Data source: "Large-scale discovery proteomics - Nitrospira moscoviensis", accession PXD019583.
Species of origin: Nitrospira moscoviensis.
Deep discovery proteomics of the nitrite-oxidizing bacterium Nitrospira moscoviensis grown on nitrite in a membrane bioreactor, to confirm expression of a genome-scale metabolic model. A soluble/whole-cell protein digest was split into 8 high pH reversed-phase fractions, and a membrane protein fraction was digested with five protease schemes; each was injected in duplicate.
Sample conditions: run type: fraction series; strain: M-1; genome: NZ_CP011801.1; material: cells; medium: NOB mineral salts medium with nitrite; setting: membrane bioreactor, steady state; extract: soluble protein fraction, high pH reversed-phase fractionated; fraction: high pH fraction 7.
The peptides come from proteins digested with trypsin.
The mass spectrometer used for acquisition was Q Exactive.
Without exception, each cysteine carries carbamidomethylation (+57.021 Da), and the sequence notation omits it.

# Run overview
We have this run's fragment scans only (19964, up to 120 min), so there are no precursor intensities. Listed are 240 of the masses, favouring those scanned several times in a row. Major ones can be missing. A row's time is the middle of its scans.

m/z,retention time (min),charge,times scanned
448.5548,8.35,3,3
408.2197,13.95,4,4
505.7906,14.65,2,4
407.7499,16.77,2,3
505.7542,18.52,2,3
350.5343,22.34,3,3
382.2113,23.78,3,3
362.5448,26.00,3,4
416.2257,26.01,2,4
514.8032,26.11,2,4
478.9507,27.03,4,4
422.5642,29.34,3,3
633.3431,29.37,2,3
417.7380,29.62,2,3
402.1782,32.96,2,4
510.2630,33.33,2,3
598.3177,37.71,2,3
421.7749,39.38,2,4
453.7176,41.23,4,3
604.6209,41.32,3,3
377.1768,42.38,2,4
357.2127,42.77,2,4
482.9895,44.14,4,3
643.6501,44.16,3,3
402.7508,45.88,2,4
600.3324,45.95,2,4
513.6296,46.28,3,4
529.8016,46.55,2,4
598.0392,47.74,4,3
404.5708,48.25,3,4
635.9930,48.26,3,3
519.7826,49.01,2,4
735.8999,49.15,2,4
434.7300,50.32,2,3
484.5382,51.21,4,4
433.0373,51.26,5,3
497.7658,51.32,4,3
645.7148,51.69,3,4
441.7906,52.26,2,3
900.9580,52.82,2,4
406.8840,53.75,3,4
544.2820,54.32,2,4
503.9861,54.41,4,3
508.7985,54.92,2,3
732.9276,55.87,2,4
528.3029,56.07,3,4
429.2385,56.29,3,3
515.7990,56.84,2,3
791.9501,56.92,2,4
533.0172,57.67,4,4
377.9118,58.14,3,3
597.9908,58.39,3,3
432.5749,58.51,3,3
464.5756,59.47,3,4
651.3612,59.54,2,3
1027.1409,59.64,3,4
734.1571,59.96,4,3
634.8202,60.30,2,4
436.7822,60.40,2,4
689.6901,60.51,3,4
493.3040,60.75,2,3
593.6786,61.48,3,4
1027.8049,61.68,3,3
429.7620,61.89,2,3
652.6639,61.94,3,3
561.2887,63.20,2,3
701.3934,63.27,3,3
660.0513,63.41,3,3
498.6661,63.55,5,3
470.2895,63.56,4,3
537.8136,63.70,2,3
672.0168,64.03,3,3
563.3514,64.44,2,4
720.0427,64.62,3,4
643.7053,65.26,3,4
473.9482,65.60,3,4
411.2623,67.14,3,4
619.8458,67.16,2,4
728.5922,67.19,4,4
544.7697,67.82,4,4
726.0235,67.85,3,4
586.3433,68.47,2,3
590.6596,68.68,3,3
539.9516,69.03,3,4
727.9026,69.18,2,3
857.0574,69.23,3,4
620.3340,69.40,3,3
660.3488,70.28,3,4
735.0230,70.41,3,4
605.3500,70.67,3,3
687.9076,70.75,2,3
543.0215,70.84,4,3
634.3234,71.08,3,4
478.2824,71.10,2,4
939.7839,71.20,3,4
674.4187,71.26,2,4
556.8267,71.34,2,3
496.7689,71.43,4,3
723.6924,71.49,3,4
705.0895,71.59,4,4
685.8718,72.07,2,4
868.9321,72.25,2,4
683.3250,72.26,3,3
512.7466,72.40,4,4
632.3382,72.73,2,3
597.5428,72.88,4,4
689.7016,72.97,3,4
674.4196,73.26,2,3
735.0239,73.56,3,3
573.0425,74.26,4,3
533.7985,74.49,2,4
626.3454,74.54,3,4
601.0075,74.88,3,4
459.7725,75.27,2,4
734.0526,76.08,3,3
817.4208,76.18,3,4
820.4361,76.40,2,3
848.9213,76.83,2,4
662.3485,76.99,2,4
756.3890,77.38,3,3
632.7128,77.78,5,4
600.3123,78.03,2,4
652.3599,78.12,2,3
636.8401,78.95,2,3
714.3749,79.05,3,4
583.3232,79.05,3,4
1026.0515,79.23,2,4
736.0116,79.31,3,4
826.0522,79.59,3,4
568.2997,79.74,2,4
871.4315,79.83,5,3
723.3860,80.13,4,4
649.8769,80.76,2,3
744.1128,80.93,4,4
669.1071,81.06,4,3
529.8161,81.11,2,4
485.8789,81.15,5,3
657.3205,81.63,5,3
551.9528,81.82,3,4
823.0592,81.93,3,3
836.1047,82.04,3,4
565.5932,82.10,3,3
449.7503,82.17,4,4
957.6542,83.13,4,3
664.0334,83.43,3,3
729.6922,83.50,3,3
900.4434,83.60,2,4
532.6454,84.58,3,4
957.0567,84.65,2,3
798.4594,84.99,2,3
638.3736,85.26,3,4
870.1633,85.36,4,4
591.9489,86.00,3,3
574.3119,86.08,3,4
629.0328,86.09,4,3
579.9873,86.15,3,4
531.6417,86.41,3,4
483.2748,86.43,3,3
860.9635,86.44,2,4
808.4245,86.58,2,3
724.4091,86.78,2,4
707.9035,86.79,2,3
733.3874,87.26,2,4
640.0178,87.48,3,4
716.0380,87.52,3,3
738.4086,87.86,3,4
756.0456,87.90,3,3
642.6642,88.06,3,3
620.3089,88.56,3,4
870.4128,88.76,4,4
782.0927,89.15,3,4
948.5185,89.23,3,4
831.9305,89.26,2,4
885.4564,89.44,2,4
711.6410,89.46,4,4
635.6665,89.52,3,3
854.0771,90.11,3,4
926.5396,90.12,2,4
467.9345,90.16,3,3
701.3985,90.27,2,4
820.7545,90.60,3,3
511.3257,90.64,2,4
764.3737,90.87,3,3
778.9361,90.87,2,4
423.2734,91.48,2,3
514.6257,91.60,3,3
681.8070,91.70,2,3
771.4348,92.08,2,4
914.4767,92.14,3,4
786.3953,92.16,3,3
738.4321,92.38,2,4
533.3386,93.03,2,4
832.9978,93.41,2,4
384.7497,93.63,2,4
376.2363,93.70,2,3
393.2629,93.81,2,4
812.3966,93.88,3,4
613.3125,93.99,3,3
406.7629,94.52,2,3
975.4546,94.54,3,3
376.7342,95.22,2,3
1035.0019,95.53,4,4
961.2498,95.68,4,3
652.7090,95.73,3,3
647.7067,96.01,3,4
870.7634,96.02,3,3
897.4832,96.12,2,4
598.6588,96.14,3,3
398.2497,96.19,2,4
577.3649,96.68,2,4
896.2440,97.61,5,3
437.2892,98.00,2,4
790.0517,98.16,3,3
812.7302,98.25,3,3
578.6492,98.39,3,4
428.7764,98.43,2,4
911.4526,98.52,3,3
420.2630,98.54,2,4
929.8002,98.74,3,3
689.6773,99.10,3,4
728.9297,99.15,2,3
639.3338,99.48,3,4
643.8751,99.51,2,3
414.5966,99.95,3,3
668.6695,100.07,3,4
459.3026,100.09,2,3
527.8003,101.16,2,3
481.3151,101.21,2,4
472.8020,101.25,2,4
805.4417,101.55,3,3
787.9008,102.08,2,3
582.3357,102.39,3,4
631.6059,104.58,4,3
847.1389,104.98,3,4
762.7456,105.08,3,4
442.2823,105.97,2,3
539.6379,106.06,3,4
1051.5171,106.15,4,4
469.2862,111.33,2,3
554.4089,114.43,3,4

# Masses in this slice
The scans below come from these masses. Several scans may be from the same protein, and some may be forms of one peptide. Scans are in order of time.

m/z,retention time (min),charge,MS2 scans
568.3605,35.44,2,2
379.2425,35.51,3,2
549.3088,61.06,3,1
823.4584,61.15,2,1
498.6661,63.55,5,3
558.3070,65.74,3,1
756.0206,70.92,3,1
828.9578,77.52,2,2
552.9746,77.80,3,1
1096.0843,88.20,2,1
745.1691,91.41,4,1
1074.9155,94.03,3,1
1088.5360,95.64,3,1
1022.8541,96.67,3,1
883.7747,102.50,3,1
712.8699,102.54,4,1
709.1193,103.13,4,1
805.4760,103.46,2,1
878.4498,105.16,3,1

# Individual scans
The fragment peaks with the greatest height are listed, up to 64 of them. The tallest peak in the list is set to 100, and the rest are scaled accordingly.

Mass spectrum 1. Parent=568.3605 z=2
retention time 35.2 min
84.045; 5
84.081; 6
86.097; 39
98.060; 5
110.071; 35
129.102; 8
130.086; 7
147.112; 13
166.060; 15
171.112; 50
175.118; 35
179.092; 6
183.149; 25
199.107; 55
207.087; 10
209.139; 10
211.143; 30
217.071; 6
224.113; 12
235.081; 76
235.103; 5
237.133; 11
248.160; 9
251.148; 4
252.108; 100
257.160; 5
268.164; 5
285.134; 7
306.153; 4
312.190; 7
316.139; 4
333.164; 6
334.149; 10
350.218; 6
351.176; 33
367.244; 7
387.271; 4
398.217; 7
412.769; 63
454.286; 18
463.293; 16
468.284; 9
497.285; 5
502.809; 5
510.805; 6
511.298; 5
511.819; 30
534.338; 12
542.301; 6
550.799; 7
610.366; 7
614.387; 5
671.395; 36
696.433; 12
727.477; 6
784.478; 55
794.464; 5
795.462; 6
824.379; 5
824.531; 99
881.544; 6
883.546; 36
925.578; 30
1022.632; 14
Putative IDs:
#1 IPTPLRPLTK - firm, 99%
Identified fragments: 84.081 immonium K-NH3; 86.097 immonium L/I; 129.102 y1-H2O; 130.086 y1-NH3; 147.112 y1; 183.149 a2; 211.143 b2; 248.160 y2; 312.190 b3; 367.244 PLR internal; 412.769 y7++; 454.286 y8-H2O++; 463.293 y8++; 502.809 y9-H2O++; 511.819 y9++; 727.477 y6; 824.531 y7; 925.578 y8; 1022.632 y9
Likely co-fragmented peptide: NHVIHFLVR, 2+, precursor 567.83. Ions: 175.118 y1; 252.108 b2; 351.176 b3; 387.271 y3; 534.338 y4; 671.395 y5; 784.478 y6; 883.546 y7

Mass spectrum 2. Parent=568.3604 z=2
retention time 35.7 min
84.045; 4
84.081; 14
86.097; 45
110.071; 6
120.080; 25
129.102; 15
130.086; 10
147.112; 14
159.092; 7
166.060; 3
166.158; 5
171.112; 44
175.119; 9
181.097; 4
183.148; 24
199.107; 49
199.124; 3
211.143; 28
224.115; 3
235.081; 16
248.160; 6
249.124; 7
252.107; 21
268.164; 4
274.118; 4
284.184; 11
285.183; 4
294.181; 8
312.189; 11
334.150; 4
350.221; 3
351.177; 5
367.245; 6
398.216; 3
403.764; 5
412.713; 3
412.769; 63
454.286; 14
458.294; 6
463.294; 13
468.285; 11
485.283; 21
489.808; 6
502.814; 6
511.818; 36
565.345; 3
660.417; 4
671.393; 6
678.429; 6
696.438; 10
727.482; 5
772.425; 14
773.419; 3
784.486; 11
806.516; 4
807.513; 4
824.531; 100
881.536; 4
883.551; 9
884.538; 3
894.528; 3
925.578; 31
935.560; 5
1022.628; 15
The same precursor as scan 1 and at about the same time. The peaks in common include that scan's y2, y6, y7, y7++, y8, y8++, y9 and y9++.
Putative IDs:
#1 IPTPLRPLTK - firm, 99%
Identified fragments: 84.081 immonium K-NH3; 86.097 immonium L/I; 129.102 y1-H2O; 130.086 y1-NH3; 147.112 y1; 171.112 PT-CO internal; 181.097 PT-H2O internal; 183.148 a2; 199.107 PT internal; 211.143 b2; 248.160 y2; 294.181 b3-H2O; 312.189 b3; 367.245 PLR internal; 403.764 y7-H2O++; 412.769 y7++; 454.286 y8-H2O++; 458.294 y4; 463.294 y8++; 502.814 y9-H2O++; 511.818 y9++; 565.345 PTPLR internal; 660.417 b6-H2O; 678.429 b6; 727.482 y6; 806.516 y7-H2O; 807.513 y7-NH3; 824.531 y7; 925.578 y8; 1022.628 y9

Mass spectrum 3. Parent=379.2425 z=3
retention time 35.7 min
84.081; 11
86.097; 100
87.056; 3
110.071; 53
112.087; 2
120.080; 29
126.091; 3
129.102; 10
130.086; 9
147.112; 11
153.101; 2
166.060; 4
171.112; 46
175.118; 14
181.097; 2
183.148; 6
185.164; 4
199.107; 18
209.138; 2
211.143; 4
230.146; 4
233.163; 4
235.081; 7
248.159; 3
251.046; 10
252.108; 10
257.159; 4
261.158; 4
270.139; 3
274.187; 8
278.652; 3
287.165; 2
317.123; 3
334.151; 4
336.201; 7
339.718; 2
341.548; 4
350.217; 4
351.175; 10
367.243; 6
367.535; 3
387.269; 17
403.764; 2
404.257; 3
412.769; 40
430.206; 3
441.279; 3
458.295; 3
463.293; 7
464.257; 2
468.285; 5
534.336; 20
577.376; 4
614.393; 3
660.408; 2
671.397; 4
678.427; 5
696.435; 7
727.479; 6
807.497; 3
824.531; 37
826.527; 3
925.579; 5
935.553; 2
The same neutral mass as scan 2, at another charge and at about the same time. Recurring here: scan 2's y1, y2, y4, y6, y7, y7++, y8 and y8++.
Putative IDs:
#1 IPTPLRPLTK - firm, 99%
Identified fragments: 84.081 immonium K-NH3; 86.097 immonium L/I; 112.087 immonium R-NH3; 129.102 y1-H2O; 130.086 y1-NH3; 147.112 y1; 171.112 PT-CO internal; 181.097 PT-H2O internal; 183.148 a2; 199.107 PT internal; 211.143 b2; 230.146 y2-H2O; 248.159 y2; 339.718 b6++; 341.548 y9+++; 367.243 PLR internal; 403.764 y7-H2O++; 404.257 y7-NH3++; 412.769 y7++; 458.295 y4; 463.293 y8++; 577.376 PLRPL internal; 614.393 y5; 678.427 b6; 727.479 y6; 807.497 y7-NH3; 824.531 y7; 925.579 y8
Likely co-fragmented peptide: NHVIHFLVR, 3+, precursor 378.89. Ions: 175.118 y1; 252.108 b2; 274.187 y2; 351.175 b3; 387.269 y3; 464.257 b4; 534.336 y4; 671.397 y5

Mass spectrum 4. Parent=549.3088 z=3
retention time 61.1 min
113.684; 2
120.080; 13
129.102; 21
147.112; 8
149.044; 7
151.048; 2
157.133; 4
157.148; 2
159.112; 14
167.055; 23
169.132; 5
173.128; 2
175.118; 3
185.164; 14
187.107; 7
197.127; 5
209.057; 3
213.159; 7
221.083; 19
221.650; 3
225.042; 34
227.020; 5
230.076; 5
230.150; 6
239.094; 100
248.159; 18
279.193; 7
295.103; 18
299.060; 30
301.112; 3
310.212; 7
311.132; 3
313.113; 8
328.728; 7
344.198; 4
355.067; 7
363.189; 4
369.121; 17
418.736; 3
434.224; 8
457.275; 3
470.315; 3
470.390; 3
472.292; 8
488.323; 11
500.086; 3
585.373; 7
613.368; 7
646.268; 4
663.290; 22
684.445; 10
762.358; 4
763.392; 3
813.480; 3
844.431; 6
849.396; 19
Putative IDs:
#1 VLKFPVISVNDADTK - firm, 99%
Identified fragments: 120.080 immonium F; 129.102 y1-H2O; 147.112 y1; 185.164 a2; 213.159 b2; 230.150 y2-H2O; 248.159 y2; 301.112 NDA internal; 310.212 PVI internal; 344.198 FPV internal; 363.189 y3; 434.224 y4; 470.315 b4-H2O; 472.292 KFPV internal; 488.323 b4; 585.373 b5; 646.268 y6-NH3; 663.290 y6; 684.445 b6; 762.358 y7; 849.396 y8

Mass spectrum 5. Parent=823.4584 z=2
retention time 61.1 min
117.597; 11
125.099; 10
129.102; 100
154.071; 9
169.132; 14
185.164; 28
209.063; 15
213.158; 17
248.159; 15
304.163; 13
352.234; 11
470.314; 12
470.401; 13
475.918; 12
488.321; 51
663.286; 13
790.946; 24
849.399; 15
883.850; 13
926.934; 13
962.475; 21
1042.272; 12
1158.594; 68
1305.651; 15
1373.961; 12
The same neutral mass as scan 4, at another charge and at about the same time. The peaks in common include scan 4's b2, b4, y2, y6 and y8.
Putative IDs:
#1 VLKFPVISVNDADTK - firm, 99%
Identified fragments: 129.102 y1-H2O; 185.164 a2; 213.158 b2; 248.159 y2; 470.314 b4-H2O; 488.321 b4; 663.286 y6; 849.399 y8; 962.475 y9; 1158.594 y11; 1305.651 y12

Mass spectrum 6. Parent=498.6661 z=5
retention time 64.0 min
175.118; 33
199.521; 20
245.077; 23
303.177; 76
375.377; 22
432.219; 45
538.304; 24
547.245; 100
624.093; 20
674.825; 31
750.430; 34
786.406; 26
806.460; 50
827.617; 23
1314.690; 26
Putative IDs:
#1 LKLDFHPHRPLLSGMSLDEQR - good, 90%
Identified fragments: 175.118 y1; 245.077 DE internal; 303.177 y2; 432.219 y3; 547.245 y4; 806.460 b14++

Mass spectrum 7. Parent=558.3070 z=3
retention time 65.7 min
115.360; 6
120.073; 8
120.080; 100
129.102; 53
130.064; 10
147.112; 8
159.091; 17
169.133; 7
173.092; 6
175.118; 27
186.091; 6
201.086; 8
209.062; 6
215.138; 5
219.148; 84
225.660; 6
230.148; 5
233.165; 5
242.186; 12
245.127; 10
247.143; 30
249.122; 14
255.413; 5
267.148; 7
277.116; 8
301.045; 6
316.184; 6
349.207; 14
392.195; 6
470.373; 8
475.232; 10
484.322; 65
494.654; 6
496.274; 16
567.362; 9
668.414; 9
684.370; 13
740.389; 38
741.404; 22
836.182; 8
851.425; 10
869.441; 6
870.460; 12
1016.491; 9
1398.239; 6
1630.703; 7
Putative IDs:
#1 LKIEWAEATM(ox)PVLR - good, 90%
Identified fragments: 159.091 immonium W; 169.133 b3-H2O++; 175.118 y1; 242.186 b2; 316.184 y5++; 484.322 b4; 567.362 y5-CH4SO; 870.460 b7

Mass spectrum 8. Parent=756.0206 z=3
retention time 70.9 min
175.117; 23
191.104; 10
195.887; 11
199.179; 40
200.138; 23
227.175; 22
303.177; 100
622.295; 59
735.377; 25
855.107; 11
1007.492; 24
Putative IDs:
#1 LLMDSHDFQATGGGTIGFDQR - good, 90%
Identified fragments: 175.117 y1; 199.179 a2; 227.175 b2; 303.177 y2; 622.295 y5; 735.377 y6; 1007.492 y10

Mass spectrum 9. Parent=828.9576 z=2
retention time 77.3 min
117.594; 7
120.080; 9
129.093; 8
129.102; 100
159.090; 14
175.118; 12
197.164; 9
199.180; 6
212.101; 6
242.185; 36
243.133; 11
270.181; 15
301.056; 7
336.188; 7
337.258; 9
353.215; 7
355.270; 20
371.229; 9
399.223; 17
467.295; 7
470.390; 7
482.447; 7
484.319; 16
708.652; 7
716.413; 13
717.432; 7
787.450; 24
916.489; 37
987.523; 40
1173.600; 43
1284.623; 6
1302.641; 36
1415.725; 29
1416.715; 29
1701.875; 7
Relative to scan 7, this peptide measures about 16.00 Da lighter. Shared peaks include that scan's b2, b4 and y1.
Putative IDs:
#1 LKIEWAEATMPVLR - firm, 99%
Identified fragments: 159.090 immonium W; 175.118 y1; 242.185 b2; 243.133 IE internal; 337.258 b3-H2O; 353.215 KIE-H2O internal; 355.270 b3; 371.229 KIE internal; 467.295 b4-NH3; 484.319 b4; 716.413 y6; 787.450 y7; 916.489 y8; 987.523 y9; 1173.600 b10; 1284.623 y11-H2O; 1302.641 y11; 1415.725 y12

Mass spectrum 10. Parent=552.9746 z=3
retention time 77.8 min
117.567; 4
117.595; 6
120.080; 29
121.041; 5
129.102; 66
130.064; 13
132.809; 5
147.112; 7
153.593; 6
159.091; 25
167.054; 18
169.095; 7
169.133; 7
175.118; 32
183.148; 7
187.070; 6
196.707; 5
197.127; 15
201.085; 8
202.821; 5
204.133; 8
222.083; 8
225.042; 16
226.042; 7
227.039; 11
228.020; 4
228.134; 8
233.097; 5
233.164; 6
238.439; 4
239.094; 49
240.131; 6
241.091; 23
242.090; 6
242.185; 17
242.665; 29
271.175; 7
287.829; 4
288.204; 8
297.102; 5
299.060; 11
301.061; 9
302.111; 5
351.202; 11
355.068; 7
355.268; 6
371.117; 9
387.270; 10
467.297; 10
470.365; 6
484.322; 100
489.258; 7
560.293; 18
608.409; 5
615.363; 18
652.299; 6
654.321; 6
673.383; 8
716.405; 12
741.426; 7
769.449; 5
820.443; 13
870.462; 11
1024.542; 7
Same neutral mass as scan 9, at another charge and at about the same time. Shared peaks include that scan's b2, b3, y1 and y6.
Putative IDs:
#1 LKIEWAEATMPVLR - firm, 99%
Identified fragments: 159.091 immonium W; 169.133 b3-H2O++; 175.118 y1; 242.185 b2; 271.175 y2-NH3; 288.204 y2; 355.268 b3; 387.270 y3; 467.297 y4-NH3; 615.363 y5; 716.405 y6; 741.426 b6; 870.462 b7; 1024.542 b9-H2O

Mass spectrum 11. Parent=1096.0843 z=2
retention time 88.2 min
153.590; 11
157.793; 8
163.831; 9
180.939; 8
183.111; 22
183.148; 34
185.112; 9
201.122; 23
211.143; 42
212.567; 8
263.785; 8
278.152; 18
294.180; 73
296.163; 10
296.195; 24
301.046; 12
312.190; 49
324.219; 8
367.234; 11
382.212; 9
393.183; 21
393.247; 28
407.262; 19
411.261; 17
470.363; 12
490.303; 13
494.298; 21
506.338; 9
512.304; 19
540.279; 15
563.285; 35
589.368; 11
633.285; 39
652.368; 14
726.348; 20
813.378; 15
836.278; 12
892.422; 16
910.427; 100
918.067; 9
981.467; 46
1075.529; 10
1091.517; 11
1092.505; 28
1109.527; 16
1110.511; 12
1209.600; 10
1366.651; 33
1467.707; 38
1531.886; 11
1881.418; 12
Putative IDs:
#1 VTLPLTVTGTVQAPSYGLDMK - firm, 99%
Identified fragments: 183.111 b2-H2O; 183.148 LP-CO internal; 201.122 b2; 211.143 LP internal; 278.152 y2; 294.180 TLP-H2O internal; 296.195 b3-H2O; 312.190 TLP internal; 393.183 y3; 393.247 b4-H2O; 411.261 b4; 506.338 b5-H2O; 512.304 PLTVT internal; 563.285 y5; 633.285 PSYGLD internal; 726.348 y6; 813.378 y7; 892.422 y8-H2O; 910.427 y8; 981.467 y9; 1091.517 y10-H2O; 1092.505 y10-NH3; 1109.527 y10; 1366.651 y13; 1467.707 y14

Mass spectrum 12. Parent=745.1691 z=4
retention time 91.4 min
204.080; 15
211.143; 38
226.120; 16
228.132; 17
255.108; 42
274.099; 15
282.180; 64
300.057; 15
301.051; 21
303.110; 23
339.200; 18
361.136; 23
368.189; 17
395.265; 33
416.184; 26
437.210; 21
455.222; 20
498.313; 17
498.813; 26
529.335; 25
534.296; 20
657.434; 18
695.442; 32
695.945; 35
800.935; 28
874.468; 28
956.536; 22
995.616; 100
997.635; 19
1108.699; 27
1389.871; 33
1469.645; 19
Putative IDs:
#1 NASISISSADINTAELPIALPLQKPVSVK at M+1 - tentative, 60%
Identified fragments: 255.108 b3-H2O; 282.180 PIA internal; 339.200 PLQ internal; 361.136 SSAD internal; 368.189 b4-H2O; 395.265 LPIA internal; 455.222 b5-H2O; 498.313 y9++; 498.813 y9++ isotope; 529.335 y5; 657.434 y6; 695.442 y13++; 695.945 y13++ isotope; 995.616 y9; 1108.699 y10; 1389.871 y13

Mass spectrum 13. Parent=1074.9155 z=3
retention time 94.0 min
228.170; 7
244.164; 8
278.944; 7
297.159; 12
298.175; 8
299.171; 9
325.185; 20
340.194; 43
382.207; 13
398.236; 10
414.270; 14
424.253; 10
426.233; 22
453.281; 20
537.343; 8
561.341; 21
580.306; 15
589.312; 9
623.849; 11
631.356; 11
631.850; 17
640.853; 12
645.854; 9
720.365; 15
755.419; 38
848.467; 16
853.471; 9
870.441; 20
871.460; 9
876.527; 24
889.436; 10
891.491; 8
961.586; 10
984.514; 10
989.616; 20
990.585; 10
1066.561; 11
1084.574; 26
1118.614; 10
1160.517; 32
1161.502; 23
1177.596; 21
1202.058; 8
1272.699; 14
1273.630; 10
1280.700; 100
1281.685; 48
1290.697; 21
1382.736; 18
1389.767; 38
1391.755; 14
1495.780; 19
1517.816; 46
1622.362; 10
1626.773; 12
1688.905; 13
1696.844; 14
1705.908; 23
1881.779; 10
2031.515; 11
Putative IDs:
#1 LGQTPTLHLDTLVQPLNTPVTLDGHFGPLK - good, 90%
Identified fragments: 298.175 TPV internal; 299.171 b3; 325.185 VQP internal; 382.207 b4-H2O; 414.270 y4; 426.233 PLNT internal; 561.341 y5; 580.306 b6-H2O; 589.312 b11++; 631.850 y12-H2O++; 640.853 y12++; 645.854 b12++; 755.419 y7; 848.467 b8; 853.471 y16++; 870.441 y8; 1066.561 y10-H2O; 1084.574 y10; 1272.699 b12-H2O; 1280.700 y12; 1290.697 b12; 1389.767 b13; 1495.780 y14; 1517.816 b14; 1688.905 y16-NH3; 1705.908 y16

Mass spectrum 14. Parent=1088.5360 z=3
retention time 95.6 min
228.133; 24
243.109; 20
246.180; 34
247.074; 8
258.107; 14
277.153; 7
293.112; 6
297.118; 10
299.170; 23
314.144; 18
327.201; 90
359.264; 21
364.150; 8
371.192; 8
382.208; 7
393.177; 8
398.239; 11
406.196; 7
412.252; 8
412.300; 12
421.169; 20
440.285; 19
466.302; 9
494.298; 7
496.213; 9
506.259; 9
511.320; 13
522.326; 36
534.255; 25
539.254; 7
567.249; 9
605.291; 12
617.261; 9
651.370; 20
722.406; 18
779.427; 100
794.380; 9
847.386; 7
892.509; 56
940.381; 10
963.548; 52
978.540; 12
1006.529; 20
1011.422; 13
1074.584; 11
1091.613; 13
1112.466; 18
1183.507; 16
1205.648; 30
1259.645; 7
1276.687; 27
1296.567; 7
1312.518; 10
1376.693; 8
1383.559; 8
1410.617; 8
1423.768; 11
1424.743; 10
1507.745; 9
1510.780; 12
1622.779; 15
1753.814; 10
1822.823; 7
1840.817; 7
Putative IDs:
#1 LVNLATAEGHPSSVMDMSFANQALGAEYIVK - firm, 98%
Identified fragments: 228.133 NL internal; 243.109 NQ internal; 246.180 y2; 247.074 MD internal; 258.107 AEG internal; 277.153 YI internal; 293.112 EY internal; 299.170 NLA internal; 314.144 ANQ internal; 327.201 b3; 359.264 y3; 364.150 AEY internal; 371.192 PSSV internal; 398.239 VNLA internal; 406.196 EYI internal; 421.169 GAEY internal; 440.285 b4; 494.298 b5-NH3; 511.320 b5; 522.326 y4; 617.261 PSSVMD internal; 651.370 y5; 722.406 y6; 779.427 y7; 892.509 y8; 963.548 y9; 978.540 a10; 1006.529 b10; 1074.584 y10-NH3; 1091.613 y10; 1205.648 y11; 1259.645 b13-H2O; 1276.687 y12; 1507.745 b15; 1510.780 y14; 1622.779 b16; 1753.814 b17; 1822.823 b18-H2O

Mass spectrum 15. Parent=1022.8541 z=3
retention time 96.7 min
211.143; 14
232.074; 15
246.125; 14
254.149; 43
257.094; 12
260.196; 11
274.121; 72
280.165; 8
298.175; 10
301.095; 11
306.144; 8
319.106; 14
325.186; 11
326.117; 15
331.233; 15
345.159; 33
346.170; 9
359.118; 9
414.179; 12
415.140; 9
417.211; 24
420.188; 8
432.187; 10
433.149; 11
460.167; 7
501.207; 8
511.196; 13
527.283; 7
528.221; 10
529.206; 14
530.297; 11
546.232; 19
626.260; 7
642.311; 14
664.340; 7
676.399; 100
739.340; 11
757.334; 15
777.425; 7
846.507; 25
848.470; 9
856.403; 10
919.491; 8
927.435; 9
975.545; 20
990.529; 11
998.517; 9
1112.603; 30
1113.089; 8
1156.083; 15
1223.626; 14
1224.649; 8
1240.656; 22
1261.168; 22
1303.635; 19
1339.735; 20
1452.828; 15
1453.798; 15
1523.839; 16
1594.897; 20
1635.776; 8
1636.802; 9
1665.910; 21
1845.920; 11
Putative IDs:
#1 LCASNPLSTQDDVAAALVQHEGIPTFAIK - firm, 99%
Identified fragments: 211.143 PL internal; 232.074 CA internal; 246.125 a2; 260.196 y2; 274.121 b2; 280.165 PLS-H2O internal; 298.175 PLS internal; 301.095 CAS-H2O internal; 319.106 CAS internal; 325.186 NPL internal; 331.233 y3; 345.159 b3; 359.118 QDD internal; 414.179 b4-H2O; 417.211 PTFA internal; 432.187 b4; 433.149 CASN internal; 460.167 TQDD internal; 527.283 PLSTQ internal; 528.221 b5-H2O; 529.206 b5-NH3; 530.297 PTFAI internal; 546.232 b5; 626.260 b6-NH3; 676.399 y6; 739.340 b7-NH3; 846.507 y8; 927.435 b9-NH3; 975.545 y9; 1112.603 y10; 1156.083 y22++; 1223.626 y11-NH3; 1240.656 y11; 1261.168 y24++; 1339.735 y12; 1452.828 y13; 1523.839 y14; 1594.897 y15; 1665.910 y16

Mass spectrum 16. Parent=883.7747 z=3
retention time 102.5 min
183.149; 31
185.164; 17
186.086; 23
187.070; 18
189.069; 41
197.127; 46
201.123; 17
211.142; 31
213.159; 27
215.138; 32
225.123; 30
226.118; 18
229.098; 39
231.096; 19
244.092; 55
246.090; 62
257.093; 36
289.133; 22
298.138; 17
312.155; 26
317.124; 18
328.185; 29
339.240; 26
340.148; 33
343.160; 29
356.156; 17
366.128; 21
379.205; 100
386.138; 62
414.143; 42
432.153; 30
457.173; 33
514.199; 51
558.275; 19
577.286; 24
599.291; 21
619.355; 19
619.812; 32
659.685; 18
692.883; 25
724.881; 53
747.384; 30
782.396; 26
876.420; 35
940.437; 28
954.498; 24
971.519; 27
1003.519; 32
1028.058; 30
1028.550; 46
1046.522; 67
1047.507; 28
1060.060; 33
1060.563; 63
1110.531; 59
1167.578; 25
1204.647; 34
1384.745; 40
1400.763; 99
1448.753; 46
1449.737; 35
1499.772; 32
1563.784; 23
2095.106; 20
Putative IDs:
#1 GMGADVIVTEIDPLKGLEAVM(ox)DGFR - firm, 99%
Identified fragments: 189.069 b2; 244.092 GAD internal; 246.090 b3; 289.133 a4; 317.124 b4; 328.185 DVI internal; 339.240 PLK internal; 343.160 GADV internal; 379.205 y3; 414.143 b5-H2O; 432.153 b5; 619.812 y11++; 692.883 y13-CH4SO++; 724.881 y13++; 782.396 y14++; 876.420 y8-CH4SO; 971.519 y18-CH4SO++; 1003.519 y18++; 1028.058 y19-CH4SO++; 1046.522 y10-CH4SO; 1060.060 y19++; 1060.563 y19++ isotope; 1110.531 y10; 1448.753 y13; 1563.784 y14

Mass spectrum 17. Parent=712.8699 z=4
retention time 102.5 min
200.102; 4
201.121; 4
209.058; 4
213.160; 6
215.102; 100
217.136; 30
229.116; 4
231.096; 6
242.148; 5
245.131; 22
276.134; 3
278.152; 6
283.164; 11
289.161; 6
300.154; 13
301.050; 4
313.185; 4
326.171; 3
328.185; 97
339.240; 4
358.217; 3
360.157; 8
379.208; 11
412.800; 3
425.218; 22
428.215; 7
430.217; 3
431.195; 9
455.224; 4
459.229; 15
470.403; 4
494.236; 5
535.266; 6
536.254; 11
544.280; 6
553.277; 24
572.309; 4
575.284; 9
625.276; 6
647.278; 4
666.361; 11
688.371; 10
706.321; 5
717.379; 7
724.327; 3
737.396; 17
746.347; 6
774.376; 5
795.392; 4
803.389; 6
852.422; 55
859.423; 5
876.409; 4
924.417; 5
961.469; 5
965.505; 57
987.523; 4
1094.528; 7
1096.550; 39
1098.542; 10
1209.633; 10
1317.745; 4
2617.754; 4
Putative IDs:
#1 AKGM(ox)GADVIVTEIDPLKGLEAVMDGFR - good, 90%
Identified fragments: 379.208 y3; 430.217 b9++; 494.236 y4; 625.276 y5; 647.278 b7; 706.321 y6-H2O; 746.347 b8; 795.392 y7; 859.423 b9; 924.417 y8; 1094.528 y10

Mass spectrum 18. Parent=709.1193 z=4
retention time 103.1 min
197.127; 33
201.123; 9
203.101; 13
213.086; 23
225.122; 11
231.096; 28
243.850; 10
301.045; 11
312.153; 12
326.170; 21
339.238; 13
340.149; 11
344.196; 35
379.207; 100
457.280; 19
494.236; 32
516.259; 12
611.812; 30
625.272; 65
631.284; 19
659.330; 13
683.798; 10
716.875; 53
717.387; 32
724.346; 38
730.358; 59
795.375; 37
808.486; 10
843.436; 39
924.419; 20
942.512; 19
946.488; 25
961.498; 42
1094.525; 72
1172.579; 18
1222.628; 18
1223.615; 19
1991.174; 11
Putative IDs:
#1 AKGMGADVIVTEIDPLKGLEAVMDGFR at M+1 - firm, 99%
Identified fragments: 201.123 VT internal; 203.101 TE-CO internal; 213.086 DP internal; 231.096 TE internal; 326.170 IDP internal; 339.238 PLK internal; 379.207 y3; 494.236 y4; 516.259 b6; 611.812 y11++; 625.272 y5; 631.284 b7; 716.875 y13++; 724.346 y6; 730.358 b8; 795.375 y7; 843.436 b9; 924.419 y8; 942.512 b10; 1094.525 y10; 1172.579 b12; 1222.628 y11

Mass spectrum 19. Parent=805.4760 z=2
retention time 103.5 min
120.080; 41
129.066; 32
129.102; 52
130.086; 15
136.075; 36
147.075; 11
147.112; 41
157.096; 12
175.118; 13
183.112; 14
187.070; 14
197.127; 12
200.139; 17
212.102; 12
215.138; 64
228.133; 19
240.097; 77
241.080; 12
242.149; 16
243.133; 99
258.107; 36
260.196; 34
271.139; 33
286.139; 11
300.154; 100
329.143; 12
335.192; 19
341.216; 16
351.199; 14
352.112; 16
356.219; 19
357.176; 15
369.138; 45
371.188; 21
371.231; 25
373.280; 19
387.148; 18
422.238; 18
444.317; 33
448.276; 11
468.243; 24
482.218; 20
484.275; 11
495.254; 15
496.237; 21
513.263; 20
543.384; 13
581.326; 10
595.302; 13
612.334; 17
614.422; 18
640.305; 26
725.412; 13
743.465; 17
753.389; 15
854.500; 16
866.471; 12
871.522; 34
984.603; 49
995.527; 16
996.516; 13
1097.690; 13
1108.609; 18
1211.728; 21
Putative IDs:
#1 IEGVNLLQEAVAILK - firm, 99%
Identified fragments: 129.102 y1-H2O; 130.086 y1-NH3; 147.112 y1; 157.096 GV internal; 187.070 EG internal; 200.139 NL-CO internal; 215.138 a2; 228.133 NL internal; 240.097 QE-H2O internal; 242.149 LQ internal; 243.133 b2; 258.107 QE internal; 260.196 y2; 271.139 GVN internal; 286.139 EGV internal; 300.154 b3; 329.143 QEA internal; 341.216 NLL internal; 373.280 y3; 444.317 y4; 484.275 LLQE internal; 495.254 b5-H2O; 496.237 b5-NH3; 513.263 b5; 543.384 y5; 614.422 y6; 743.465 y7; 854.500 y8-NH3; 871.522 y8; 984.603 y9; 1097.690 y10; 1211.728 y11

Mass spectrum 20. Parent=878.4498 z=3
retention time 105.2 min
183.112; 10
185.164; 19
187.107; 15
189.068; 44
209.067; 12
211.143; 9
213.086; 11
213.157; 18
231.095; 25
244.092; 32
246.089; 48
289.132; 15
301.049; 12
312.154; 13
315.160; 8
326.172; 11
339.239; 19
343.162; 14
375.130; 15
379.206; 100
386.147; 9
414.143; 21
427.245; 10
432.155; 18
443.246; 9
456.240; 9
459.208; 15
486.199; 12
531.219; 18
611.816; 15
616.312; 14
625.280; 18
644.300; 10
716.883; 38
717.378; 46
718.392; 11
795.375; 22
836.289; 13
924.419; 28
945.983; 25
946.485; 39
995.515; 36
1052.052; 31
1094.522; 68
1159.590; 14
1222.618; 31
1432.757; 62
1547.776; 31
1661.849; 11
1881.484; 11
Relative to scan 16, this peptide measures about 15.97 Da lighter. The peaks in common include scan 16's b2, b3, b5 and y3. Moved by the same mass, divided by the ion's charge: that scan's y11++ to 611.816, y13 to 1432.757, y13++ to 716.883, y14 to 1547.776, y18++ to 995.515.
Putative IDs:
#1 GMGADVIVTEIDPLKGLEAVMDGFR - firm, 99%
Identified fragments: 185.164 VI-CO internal; 189.068 b2; 211.143 PL internal; 213.086 DP internal; 213.157 VI internal; 231.095 TE internal; 244.092 GAD internal; 246.089 b3; 326.172 IDP internal; 339.239 PLK internal; 343.162 GADV internal; 375.130 MGAD internal; 379.206 y3; 414.143 b5-H2O; 432.155 b5; 443.246 IVTE internal; 459.208 TEID internal; 531.219 b6; 611.816 y11++; 616.312 a7; 625.280 y5; 644.300 b7; 716.883 y13++; 795.375 y7; 924.419 y8; 945.983 y17++; 946.485 b19-H2O++; 995.515 y18++; 1052.052 y19++; 1094.522 y10; 1222.618 y11; 1432.757 y13; 1547.776 y14

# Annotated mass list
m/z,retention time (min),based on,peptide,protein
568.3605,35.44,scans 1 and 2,IPTPLRPLTK,Molybdopterin synthase sulfur carrier subunit (A0A0K2GCY2)
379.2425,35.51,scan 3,IPTPLRPLTK,Molybdopterin synthase sulfur carrier subunit (A0A0K2GCY2)
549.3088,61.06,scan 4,VLKFPVISVNDADTK,ahcY
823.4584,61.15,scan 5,VLKFPVISVNDADTK,ahcY
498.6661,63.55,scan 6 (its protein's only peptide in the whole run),LKLDFHPHRPLLSGMSLDEQR,Uncharacterized protein (A0A0K2GGJ7) (rests on one peptide)
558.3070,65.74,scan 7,LKIEWAEATM(ox)PVLR,ahcY
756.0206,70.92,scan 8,LLMDSHDFQATGGGTIGFDQR,AsmA domain-containing protein (A0A0K2G6P0)
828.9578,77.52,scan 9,LKIEWAEATMPVLR,ahcY
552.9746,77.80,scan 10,LKIEWAEATMPVLR,ahcY
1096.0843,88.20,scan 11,VTLPLTVTGTVQAPSYGLDMK,AsmA domain-containing protein (A0A0K2G6P0)
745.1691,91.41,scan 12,NASISISSADINTAELPIALPLQKPVSVK at M+1 (uncertain),"AsmA domain-containing protein (A0A0K2G6P0), if the peptide is right"
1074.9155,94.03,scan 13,LGQTPTLHLDTLVQPLNTPVTLDGHFGPLK,AsmA domain-containing protein (A0A0K2G6P0)
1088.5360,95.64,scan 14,LVNLATAEGHPSSVMDMSFANQALGAEYIVK,ahcY
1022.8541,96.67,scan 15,LCASNPLSTQDDVAAALVQHEGIPTFAIK,ahcY
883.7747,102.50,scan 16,GMGADVIVTEIDPLKGLEAVM(ox)DGFR,ahcY
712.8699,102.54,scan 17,AKGM(ox)GADVIVTEIDPLKGLEAVMDGFR,ahcY
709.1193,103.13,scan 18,AKGMGADVIVTEIDPLKGLEAVMDGFR at M+1,ahcY
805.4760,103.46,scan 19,IEGVNLLQEAVAILK,AsmA domain-containing protein (A0A0K2G6P0)
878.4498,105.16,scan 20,GMGADVIVTEIDPLKGLEAVMDGFR,ahcY

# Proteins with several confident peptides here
- Scans 4, 5, 7, 9, 10, 14, 15, 16, 17, 18 and 20: 6 peptides of Adenosylhomocysteinase (ahcY, A0A0K2G8F8). These scans cover residues 16-29, 72-100, 166-180, 226-252 and 338-368 of its 418 residues.
- Scans 8, 11, 13 and 19: 4 peptides of AsmA domain-containing protein (NITMOv2_0201, A0A0K2G6P0). These scans cover residues 194-223, 384-398, 431-451 and 484-504 of its 549 residues. Scan 12 may belong here too.